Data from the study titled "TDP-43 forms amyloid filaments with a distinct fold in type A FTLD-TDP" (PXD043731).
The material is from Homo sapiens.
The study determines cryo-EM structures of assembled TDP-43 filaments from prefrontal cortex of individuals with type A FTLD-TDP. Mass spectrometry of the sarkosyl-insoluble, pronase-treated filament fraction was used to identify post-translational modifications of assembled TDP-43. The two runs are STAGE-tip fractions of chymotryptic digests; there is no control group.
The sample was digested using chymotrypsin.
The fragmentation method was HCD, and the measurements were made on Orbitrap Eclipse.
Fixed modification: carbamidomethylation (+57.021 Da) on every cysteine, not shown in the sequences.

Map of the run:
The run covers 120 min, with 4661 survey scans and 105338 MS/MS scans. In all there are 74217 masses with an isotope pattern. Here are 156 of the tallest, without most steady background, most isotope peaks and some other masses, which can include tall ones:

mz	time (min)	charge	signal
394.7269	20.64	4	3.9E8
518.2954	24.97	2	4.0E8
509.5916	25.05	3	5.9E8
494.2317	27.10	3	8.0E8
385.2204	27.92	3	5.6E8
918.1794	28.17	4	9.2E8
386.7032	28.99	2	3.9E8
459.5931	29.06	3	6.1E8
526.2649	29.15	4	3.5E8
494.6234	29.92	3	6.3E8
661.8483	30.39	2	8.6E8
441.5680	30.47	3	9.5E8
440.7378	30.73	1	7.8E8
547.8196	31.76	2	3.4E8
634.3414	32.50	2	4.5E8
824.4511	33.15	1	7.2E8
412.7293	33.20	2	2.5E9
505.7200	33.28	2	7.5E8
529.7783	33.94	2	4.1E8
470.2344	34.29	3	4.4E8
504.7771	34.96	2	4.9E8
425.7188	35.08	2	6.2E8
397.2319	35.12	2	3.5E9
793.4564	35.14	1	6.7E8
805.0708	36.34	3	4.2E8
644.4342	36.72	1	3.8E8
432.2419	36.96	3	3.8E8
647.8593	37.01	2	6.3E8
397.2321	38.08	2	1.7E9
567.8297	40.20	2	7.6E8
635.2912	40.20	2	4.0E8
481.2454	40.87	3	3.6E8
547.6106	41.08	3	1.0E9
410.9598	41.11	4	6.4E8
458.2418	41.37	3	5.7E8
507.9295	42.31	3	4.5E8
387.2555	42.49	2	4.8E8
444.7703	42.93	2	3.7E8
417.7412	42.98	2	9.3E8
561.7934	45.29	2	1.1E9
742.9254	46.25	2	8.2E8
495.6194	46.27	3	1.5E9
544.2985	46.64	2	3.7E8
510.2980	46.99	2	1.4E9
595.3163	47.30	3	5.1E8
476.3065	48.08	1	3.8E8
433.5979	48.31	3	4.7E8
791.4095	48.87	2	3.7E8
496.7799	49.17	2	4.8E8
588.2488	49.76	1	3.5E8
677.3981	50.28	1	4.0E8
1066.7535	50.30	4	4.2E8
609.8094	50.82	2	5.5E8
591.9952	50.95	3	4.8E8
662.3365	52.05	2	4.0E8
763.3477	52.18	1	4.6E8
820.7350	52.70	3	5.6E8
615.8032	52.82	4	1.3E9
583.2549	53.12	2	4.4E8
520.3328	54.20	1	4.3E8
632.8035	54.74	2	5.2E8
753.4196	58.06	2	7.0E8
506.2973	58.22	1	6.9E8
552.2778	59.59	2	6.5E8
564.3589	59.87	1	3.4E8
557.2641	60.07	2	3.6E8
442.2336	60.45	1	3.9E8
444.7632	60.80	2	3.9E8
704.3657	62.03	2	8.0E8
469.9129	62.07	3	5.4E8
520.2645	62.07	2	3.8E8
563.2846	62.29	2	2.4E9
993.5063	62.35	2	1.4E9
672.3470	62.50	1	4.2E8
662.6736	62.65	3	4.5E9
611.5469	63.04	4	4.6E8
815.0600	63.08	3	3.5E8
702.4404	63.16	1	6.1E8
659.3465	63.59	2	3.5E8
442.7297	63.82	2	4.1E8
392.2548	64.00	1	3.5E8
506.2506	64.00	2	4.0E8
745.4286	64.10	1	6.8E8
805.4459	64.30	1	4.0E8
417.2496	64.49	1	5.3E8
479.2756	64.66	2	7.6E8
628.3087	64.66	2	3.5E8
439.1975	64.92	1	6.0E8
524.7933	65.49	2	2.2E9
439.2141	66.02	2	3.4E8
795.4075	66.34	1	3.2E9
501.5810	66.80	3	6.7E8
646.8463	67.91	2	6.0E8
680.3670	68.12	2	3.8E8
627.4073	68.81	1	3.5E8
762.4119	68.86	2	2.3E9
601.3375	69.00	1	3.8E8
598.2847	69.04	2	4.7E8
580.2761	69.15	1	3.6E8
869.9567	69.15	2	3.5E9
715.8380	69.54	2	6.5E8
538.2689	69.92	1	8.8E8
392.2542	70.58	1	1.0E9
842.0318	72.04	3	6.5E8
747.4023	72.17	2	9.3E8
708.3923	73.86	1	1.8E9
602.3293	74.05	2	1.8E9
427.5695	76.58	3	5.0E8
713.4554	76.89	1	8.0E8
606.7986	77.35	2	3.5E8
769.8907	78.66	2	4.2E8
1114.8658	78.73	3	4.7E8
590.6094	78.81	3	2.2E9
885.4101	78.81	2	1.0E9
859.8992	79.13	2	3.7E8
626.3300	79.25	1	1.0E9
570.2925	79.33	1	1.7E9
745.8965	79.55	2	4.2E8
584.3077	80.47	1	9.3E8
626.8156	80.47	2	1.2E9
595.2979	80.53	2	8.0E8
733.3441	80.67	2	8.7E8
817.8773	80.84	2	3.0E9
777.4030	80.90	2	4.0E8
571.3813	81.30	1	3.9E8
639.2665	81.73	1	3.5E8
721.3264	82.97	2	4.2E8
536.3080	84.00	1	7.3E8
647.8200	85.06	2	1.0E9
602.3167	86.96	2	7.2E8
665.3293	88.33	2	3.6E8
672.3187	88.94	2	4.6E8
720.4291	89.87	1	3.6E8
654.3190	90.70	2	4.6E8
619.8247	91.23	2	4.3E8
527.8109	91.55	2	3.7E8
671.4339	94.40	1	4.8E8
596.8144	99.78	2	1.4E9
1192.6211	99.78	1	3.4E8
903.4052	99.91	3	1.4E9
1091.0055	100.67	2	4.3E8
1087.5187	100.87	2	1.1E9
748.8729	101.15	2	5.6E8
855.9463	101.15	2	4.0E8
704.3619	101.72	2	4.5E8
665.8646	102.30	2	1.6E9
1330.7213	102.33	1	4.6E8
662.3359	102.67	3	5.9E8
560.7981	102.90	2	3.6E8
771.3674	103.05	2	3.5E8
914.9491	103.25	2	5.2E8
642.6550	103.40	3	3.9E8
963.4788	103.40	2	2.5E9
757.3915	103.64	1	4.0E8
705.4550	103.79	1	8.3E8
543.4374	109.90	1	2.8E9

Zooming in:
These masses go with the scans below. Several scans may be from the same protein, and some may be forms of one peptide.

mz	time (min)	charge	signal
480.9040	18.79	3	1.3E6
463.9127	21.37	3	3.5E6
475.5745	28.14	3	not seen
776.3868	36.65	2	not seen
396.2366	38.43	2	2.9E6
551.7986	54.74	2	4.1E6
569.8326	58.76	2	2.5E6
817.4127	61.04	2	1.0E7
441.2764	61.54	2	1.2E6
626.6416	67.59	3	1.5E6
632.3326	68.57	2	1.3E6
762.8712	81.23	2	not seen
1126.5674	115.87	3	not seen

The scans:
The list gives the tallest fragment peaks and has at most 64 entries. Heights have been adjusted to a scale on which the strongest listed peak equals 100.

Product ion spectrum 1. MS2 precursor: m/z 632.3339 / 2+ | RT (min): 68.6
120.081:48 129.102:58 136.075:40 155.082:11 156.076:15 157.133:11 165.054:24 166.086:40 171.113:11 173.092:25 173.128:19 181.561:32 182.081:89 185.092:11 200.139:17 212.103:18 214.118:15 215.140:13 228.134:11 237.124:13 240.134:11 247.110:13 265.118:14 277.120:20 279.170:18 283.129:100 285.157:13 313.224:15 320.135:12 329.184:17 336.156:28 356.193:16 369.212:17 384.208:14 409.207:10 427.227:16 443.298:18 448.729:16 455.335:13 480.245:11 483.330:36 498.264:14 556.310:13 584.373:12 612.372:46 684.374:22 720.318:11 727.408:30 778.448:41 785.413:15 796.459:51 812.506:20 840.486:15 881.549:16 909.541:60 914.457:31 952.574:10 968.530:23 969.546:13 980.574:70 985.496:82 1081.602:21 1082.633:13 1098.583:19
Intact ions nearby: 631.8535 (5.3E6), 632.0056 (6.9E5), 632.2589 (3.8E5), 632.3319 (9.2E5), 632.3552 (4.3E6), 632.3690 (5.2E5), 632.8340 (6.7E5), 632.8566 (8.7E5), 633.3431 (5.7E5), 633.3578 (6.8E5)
Possible identities:
1) KGLAADQTEALF, 99%
Protein: Alpha-1-syntrophin (SNTA1, Q13424)
Labelled peaks: 166.09 is y1 +F, 279.17 is y2 +L, 556.31 is b6, 684.37 is b7 +Q, 785.41 is b8 +T, 914.46 is b9 +E, 985.50 is b10 +A, 1098.58 is b11 +L, 384.21 is b8-H2O^2+, 448.73 is b9-H2O^2+, 120.08 is imm F

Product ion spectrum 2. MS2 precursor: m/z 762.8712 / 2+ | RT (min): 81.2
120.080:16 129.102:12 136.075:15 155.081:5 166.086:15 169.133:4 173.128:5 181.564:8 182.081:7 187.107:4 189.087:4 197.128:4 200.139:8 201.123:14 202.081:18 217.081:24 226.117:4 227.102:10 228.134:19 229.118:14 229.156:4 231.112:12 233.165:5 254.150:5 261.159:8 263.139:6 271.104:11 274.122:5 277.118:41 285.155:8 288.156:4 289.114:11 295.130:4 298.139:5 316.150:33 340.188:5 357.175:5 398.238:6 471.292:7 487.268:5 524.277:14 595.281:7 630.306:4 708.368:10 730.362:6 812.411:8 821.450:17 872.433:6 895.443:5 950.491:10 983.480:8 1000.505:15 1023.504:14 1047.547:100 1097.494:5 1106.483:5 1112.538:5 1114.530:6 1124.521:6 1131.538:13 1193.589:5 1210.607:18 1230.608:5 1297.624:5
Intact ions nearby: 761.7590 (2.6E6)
Possible identities:
1) SNSLDLNKQMVEF, 99%
Protein: Transcription termination factor 1, mitochondrial (MTERF1, Q99551)
Labelled peaks: 166.09 is y1 +F, 295.13 is y2 +E, 895.44 is y7, 202.08 is b2 +SN, 289.11 is b3 +S, 630.31 is b6 +LDL, 872.43 is b8 +NK, 1000.51 is b9 +Q, 1131.54 is b10 +M, 1230.61 is b11 +V, 277.12 is y2-H2O, 271.10 is b3-H2O, 983.48 is b9-NH3, 1114.53 is b10-NH3, 298.14 is int(SLD-H2O), 316.15 is int(SLD), 487.27 is int(KQMV), 120.08 is imm F

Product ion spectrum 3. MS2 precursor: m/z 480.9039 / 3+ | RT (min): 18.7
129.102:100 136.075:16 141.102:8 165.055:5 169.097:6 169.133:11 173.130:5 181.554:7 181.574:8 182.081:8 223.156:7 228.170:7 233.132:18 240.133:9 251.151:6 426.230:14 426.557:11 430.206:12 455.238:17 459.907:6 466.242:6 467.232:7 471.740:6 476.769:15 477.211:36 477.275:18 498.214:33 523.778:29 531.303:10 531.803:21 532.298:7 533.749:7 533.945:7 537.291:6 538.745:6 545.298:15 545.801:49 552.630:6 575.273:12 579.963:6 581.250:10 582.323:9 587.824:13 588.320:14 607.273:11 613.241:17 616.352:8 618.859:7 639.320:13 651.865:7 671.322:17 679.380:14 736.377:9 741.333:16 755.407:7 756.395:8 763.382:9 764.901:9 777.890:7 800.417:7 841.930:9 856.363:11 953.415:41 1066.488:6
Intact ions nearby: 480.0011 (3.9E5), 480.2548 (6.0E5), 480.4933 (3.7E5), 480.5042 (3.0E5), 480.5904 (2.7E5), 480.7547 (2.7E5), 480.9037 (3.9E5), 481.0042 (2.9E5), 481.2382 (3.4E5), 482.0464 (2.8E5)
Possible identities:
1) VKM(+15.99)LPDKDCRY, 99%
Protein: Cofilin-1 (CFL1, P23528)
Labelled peaks: 182.08 is y1 +Y, 498.21 is y3 +CR, 613.24 is y4 +D, 741.33 is y5 +K, 856.36 is y6 +D, 953.42 is y7 +P, 477.21 is y7^2+, 1066.49 is y8 +L, 533.75 is y8^2+, 607.27 is y9^2+ +M(+15.99), 671.32 is y10^2+ +K, 228.17 is b2 +VK, 575.27 is y9-CH4SO^2+, 639.32 is y10-CH4SO^2+, 136.08 is imm Y

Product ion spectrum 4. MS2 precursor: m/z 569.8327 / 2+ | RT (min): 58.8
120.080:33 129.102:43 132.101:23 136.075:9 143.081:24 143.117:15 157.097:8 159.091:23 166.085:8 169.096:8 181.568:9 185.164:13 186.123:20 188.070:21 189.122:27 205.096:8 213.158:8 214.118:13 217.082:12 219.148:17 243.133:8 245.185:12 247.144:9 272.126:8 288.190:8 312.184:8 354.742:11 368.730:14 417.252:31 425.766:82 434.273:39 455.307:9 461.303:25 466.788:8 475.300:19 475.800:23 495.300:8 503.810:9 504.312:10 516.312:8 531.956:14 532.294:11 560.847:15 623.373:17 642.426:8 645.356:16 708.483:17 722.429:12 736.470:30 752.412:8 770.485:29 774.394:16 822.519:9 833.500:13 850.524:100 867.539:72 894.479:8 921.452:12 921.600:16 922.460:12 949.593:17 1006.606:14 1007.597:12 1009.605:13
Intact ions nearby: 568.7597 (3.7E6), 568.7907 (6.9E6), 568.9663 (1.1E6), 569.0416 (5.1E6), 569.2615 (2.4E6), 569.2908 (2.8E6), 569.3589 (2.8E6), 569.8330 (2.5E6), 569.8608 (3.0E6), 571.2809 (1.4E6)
Possible identities:
1) AAEPGAARAVLL, 99%
Protein: Alpha-1-syntrophin (SNTA1, Q13424)
Labelled peaks: 132.10 is y1 +L, 245.19 is y2 +L, 642.43 is y6, 770.49 is y8 +GA, 867.54 is y9 +P, 434.27 is y9^2+, 143.08 is b2 +AA, 272.13 is b3 +E, 894.48 is b10, 425.77 is y9-NH3^2+
Apparently also in the isolation window: KGIRPAINVGL (2+, m/z 569.36): 186.12 is b2, 189.12 is y2, 288.19 is y3, 455.31 is b4, 850.52 is b8, 949.59 is b9, 1006.61 is b10, 1009.61 is y10

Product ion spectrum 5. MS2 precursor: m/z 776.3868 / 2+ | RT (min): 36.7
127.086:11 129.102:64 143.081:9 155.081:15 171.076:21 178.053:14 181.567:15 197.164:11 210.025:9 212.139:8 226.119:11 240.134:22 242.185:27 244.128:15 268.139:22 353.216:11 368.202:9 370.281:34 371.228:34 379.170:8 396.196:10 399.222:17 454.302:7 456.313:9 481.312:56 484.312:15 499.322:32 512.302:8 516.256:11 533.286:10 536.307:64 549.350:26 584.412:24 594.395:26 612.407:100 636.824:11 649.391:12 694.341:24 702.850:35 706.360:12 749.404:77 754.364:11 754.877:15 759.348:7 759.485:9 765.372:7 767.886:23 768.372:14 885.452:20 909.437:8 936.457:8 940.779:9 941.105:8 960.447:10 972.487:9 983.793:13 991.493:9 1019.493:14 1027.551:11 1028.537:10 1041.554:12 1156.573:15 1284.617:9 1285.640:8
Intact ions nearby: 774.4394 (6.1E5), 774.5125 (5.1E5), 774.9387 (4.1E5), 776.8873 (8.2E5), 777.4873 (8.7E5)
Possible identities:
1) (-17.03)-QRQPSSPGPTPRNF, 90%
Protein: Alpha-1-syntrophin (SNTA1, Q13424)
Labelled peaks: 533.29 is y4, 885.45 is y8, 972.49 is y9 +S, 1156.57 is y11 +PS, 1284.62 is y12 +Q, 268.14 is b2 +(-17.03)-QR, 396.20 is b3 +Q, 1019.49 is b10, 636.82 is b12^2+ +PR, 516.26 is y4-NH3, 379.17 is b3-NH3, 368.20 is a3, 991.49 is a10, 767.89 is prec-NH3^2+

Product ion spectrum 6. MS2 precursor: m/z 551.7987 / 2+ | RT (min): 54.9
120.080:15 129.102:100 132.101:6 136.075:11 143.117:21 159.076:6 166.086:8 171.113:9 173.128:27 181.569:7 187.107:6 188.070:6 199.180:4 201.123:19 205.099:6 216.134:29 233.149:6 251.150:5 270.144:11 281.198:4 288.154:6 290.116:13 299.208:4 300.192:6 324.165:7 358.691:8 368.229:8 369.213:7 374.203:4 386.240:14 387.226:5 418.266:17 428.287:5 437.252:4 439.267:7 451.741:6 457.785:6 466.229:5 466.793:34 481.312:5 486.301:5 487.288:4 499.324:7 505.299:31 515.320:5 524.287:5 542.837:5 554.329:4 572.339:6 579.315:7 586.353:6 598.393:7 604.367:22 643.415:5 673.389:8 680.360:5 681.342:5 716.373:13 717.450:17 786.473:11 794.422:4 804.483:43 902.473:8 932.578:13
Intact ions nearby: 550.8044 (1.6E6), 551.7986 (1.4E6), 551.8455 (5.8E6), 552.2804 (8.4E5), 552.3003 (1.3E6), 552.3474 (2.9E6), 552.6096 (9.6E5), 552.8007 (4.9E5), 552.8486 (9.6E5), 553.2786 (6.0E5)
Possible identities:
1) SLSVHIDKGF, 99%
Protein: Alpha-1-syntrophin (SNTA1, Q13424)
Labelled peaks: 166.09 is y1 +F, 466.23 is y4 +DKG, 579.32 is y5 +I, 716.37 is y6 +H, 358.69 is y6^2+, 902.47 is y8 +SV, 451.74 is y8^2+, 201.12 is b2 +SL, 288.15 is b3 +S, 387.23 is b4 +V, 524.29 is b5 +H, 205.10 is y2-H2O, 270.14 is b3-H2O, 369.21 is b4-H2O, 173.13 is a2, 300.19 is int(LSV), 324.17 is int(SVH), 437.25 is int(LSVH), 120.08 is imm F

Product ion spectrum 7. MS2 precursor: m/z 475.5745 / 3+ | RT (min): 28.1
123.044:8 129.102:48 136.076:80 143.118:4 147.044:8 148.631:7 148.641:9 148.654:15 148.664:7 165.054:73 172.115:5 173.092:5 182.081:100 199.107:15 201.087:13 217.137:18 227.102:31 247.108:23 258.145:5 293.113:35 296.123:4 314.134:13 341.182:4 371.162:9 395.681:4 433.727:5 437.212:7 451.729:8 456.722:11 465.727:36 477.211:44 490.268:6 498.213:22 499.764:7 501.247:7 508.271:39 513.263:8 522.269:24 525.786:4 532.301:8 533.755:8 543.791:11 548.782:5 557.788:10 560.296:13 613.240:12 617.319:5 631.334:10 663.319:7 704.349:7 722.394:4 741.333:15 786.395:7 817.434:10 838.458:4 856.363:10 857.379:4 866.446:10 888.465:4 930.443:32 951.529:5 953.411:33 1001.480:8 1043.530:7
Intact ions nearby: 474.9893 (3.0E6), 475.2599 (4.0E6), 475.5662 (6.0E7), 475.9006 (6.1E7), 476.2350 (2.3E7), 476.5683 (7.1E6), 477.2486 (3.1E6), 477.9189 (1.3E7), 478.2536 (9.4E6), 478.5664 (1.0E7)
Against scan 3, the neutral mass is about 15.99 Da lighter. Shared peaks include that scan's y1, y3, y4, y5, y6, y7, y7^2+ and y8^2+. Shifted by that mass, divided by the ion's charge: scan 3's y10^2+ to 663.32.
Possible identities:
1) VKMLPDKDCRY, 99%
Protein: Cofilin-1 (CFL1, P23528)
Labelled peaks: 182.08 is y1 +Y, 498.21 is y3 +CR, 613.24 is y4 +D, 741.33 is y5 +K, 856.36 is y6 +D, 953.41 is y7 +P, 477.21 is y7^2+, 533.76 is y8^2+ +L, 663.32 is y10^2+ +KM, 341.18 is int(PDK), 136.08 is imm Y
Apparently also in the isolation window: RKM(+15.99)GAPESGLAEY (3+, m/z 475.57): 560.30 is b5, 786.40 is b7, 930.44 is b9, 1043.53 is b10

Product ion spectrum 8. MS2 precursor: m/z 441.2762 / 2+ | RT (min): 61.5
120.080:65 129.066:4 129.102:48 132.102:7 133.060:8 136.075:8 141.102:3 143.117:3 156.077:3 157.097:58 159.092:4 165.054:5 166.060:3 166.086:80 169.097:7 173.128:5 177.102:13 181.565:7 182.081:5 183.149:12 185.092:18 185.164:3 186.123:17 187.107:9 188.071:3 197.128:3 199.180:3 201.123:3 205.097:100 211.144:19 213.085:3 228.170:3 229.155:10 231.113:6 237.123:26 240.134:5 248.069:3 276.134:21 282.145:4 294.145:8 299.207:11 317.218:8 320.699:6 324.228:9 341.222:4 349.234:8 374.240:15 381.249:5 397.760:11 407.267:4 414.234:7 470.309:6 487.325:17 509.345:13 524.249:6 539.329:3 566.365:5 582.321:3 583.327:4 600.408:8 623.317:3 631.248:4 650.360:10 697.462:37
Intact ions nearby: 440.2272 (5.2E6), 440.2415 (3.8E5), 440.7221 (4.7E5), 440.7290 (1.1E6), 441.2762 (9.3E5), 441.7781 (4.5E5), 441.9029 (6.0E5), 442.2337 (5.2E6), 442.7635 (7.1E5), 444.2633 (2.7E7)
Possible identities:
1) SPPLLGKGL, 99%
Protein: Cytochrome P450 4X1 (CYP4X1, Q8N118)
Labelled peaks: 132.10 is y1 +L, 317.22 is y3 +KG, 374.24 is y4 +G, 487.33 is y5 +L, 600.41 is y6 +L, 697.46 is y7 +P, 349.23 is y7^2+, 397.76 is y8^2+ +P, 185.09 is b2 +SP, 282.15 is b3 +P, 299.21 is y3-H2O, 157.10 is a2, 324.23 is int(PLL), 381.25 is int(PLLG), 509.35 is int(PLLGK), 566.37 is int(PLLGKG)

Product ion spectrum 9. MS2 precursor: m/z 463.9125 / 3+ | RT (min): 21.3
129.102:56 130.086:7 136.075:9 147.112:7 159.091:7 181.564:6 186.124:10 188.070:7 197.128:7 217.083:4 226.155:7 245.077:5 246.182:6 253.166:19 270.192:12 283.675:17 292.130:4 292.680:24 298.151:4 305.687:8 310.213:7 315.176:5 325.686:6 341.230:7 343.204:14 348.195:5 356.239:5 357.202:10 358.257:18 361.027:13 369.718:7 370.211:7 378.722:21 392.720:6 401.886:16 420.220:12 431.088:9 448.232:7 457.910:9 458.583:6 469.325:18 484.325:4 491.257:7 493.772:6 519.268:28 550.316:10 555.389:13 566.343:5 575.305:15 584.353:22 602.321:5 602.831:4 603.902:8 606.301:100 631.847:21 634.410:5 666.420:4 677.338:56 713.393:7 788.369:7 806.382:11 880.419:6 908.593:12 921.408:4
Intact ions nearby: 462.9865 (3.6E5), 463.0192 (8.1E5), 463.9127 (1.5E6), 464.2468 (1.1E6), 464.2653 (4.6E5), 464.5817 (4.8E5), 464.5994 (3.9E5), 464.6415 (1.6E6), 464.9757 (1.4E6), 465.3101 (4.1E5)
Possible identities:
1) LRAKDEASARSW, 99%
Protein: Alpha-1-syntrophin (SNTA1, Q13424)
Labelled peaks: 292.13 is y2 +SW, 448.23 is y3 +R, 519.27 is y4 +A, 606.30 is y5 +S, 677.34 is y6 +A, 806.38 is y7 +E, 921.41 is y8 +D, 270.19 is b2 +LR, 341.23 is b3 +A, 469.33 is b4 +K, 584.35 is b5 +D, 292.68 is b5^2+, 713.39 is b6 +E, 357.20 is b6^2+, 392.72 is b7^2+ +A, 788.37 is y7-H2O, 253.17 is b2-NH3, 566.34 is b5-H2O, 283.68 is b5-H2O^2+, 348.20 is b6-H2O^2+, 457.91 is prec-H2O^3+, 217.08 is int(DE-CO), 245.08 is int(DE), 315.18 is int(SAR), 356.24 is int(RAK), 159.09 is imm W

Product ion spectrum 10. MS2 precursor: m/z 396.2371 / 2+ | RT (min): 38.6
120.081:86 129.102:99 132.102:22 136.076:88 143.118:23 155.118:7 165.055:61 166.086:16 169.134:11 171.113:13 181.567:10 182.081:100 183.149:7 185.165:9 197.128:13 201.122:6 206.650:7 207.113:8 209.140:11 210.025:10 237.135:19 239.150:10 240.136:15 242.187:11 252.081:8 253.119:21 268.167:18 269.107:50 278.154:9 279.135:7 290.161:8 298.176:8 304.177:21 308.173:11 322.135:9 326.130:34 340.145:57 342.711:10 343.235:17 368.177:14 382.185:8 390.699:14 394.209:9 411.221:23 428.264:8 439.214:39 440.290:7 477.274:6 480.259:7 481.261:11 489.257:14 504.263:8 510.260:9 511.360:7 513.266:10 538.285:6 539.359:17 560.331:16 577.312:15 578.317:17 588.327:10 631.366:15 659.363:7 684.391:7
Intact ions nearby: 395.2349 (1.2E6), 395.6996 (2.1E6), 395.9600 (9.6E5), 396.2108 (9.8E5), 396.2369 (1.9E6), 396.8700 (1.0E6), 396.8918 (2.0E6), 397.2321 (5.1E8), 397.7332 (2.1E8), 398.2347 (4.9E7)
Possible identities:
1) KLTPVAY, 85%
2) KLTPIGY, 10%
The evidence is split between these peptides.
Protein: 6-phosphofructo-2-kinase/fructose-2,6-bisphosphatase 1 (PFKFB1, P16118) (or a close relative)
Labelled peaks, assuming the first: 182.08 is y1 +Y, 253.12 is y2 +A, 242.19 is b2 +KL, 343.24 is b3 +T, 440.29 is b4 +P, 539.36 is b5 +V, 511.36 is a5, 268.17 is int(PVA), 298.18 is int(TPV), 136.08 is imm Y

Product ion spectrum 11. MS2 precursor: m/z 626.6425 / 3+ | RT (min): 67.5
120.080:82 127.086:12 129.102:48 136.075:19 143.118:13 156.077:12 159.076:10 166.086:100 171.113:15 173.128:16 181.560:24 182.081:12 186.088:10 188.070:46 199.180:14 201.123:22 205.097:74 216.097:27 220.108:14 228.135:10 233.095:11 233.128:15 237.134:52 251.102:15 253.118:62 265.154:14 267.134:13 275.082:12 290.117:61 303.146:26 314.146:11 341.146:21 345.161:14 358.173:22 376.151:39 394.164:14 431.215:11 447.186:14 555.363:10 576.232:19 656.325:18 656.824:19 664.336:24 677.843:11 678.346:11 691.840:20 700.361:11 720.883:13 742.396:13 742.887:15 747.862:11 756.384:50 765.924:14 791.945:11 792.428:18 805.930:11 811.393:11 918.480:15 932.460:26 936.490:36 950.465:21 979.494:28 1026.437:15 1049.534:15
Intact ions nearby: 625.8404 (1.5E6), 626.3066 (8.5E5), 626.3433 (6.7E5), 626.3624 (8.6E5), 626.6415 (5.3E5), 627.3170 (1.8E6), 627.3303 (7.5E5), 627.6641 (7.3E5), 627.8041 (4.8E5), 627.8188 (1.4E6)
Possible identities:
1) VHSGPSKGSVPYDAELSF as its M+1 isotope, 90%
Protein: Alpha-1-syntrophin (SNTA1, Q13424)
Labelled peaks: 166.09 is y1 +F, 253.12 is y2 +S, 656.82 is y12^2+, 237.13 is b2 +VH, 936.49 is b10, 656.33 is b13^2+ +PYD, 691.84 is b14^2+ +A, 918.48 is b10-H2O, 376.15 is int(PYD), 447.19 is int(PYDA), 576.23 is int(PYDAE), 120.08 is imm F, 136.08 is imm Y

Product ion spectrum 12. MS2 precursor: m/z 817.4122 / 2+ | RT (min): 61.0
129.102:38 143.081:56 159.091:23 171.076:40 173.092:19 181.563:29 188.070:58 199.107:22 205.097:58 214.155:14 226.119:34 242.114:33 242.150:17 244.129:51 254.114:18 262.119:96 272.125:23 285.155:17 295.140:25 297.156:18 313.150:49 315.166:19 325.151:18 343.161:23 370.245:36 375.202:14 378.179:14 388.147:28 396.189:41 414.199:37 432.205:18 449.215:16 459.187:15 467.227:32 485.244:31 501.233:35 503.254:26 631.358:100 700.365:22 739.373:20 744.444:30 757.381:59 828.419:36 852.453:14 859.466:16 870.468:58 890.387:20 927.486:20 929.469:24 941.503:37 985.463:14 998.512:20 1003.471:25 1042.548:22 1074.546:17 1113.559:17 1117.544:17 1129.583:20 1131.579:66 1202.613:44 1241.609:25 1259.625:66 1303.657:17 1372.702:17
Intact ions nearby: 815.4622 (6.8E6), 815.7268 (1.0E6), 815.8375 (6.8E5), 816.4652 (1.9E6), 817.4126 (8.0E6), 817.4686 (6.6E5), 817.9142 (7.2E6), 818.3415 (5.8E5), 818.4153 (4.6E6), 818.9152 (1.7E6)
Possible identities:
1) AATSTAGSQDIKQIGW, 99%
Protein: Alpha-1-syntrophin (SNTA1, Q13424)
Labelled peaks: 205.10 is y1 +W, 262.12 is y2 +G, 375.20 is y3 +I, 631.36 is y5 +KQ, 744.44 is y6 +I, 859.47 is y7 +D, 1074.55 is y9 +SQ, 1202.61 is y11 +AG, 1303.66 is y12 +T, 143.08 is b2 +AA, 244.13 is b3 +T, 432.21 is b5 +ST, 503.25 is b6 +A, 890.39 is b10, 1003.47 is b11 +I, 1131.58 is b12 +K, 1259.63 is b13 +Q, 1372.70 is b14 +I, 226.12 is b3-H2O, 313.15 is b4-H2O, 414.20 is b5-H2O, 485.24 is b6-H2O, 985.46 is b11-H2O, 1113.56 is b12-H2O, 1241.61 is b13-H2O, 173.09 is int(AT), 214.16 is int(QI-CO), 242.15 is int(QI), 370.25 is int(IKQ), 388.15 is int(GSQD), 159.09 is imm W

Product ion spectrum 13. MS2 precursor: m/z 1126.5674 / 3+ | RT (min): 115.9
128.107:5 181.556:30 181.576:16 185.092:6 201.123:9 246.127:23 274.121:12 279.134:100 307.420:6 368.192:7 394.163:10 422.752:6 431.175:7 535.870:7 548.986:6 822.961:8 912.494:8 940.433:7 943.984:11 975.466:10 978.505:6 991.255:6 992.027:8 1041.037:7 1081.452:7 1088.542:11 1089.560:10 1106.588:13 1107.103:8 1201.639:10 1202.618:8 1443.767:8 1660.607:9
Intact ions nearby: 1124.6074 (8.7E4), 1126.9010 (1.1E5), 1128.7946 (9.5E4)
Possible identities:
1) CLSEDKKNIILEEGKEILVGDVGQTVDDPY as its M+1 isotope, 90%
Protein: Cofilin-1 (CFL1, P23528)
Labelled peaks: 279.13 is y2 +PY, 394.16 is y3 +D, 274.12 is b2 +CL, 975.47 is b8, 1088.54 is b9 +I, 1201.64 is b10 +I, 1443.77 is b12 +LE, 943.98 is b16^2+, 1106.59 is b19^2+ +ILV, 992.03 is b17-NH3^2+, 246.13 is a2, 201.12 is int(LS)

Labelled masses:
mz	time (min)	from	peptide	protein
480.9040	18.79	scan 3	VKM(+15.99)LPDKDCRY	CFL1
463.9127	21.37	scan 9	LRAKDEASARSW	SNTA1
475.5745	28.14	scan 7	VKMLPDKDCRY	CFL1
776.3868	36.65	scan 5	(-17.03)-QRQPSSPGPTPRNF	SNTA1
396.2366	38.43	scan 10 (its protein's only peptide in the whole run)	KLTPVAY	PFKFB1 (or a close relative) (rests on one peptide)
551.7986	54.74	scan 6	SLSVHIDKGF	SNTA1
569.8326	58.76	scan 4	AAEPGAARAVLL	SNTA1
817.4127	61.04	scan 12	AATSTAGSQDIKQIGW	SNTA1
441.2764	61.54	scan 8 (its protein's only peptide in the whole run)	SPPLLGKGL	CYP4X1 (rests on one peptide)
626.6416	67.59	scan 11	VHSGPSKGSVPYDAELSF as its M+1 isotope	SNTA1
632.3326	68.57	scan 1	KGLAADQTEALF	SNTA1
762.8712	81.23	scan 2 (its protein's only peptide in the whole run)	SNSLDLNKQMVEF	MTERF1 (rests on one peptide)
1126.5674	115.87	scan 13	CLSEDKKNIILEEGKEILVGDVGQTVDDPY as its M+1 isotope	CFL1

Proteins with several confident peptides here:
- Scans 1, 4, 5, 6, 9, 11 and 12: 7 peptides of Alpha-1-syntrophin (SNTA1, Q13424). These scans cover residues 119-130, 196-209, 249-260, 284-299, 349-366, 422-431 and 435-446 of its 505 residues.
- Scans 3, 7 and 13: 2 peptides of Cofilin-1 (CFL1, P23528). These scans cover residues 39-68 and 72-82 of its 166 residues.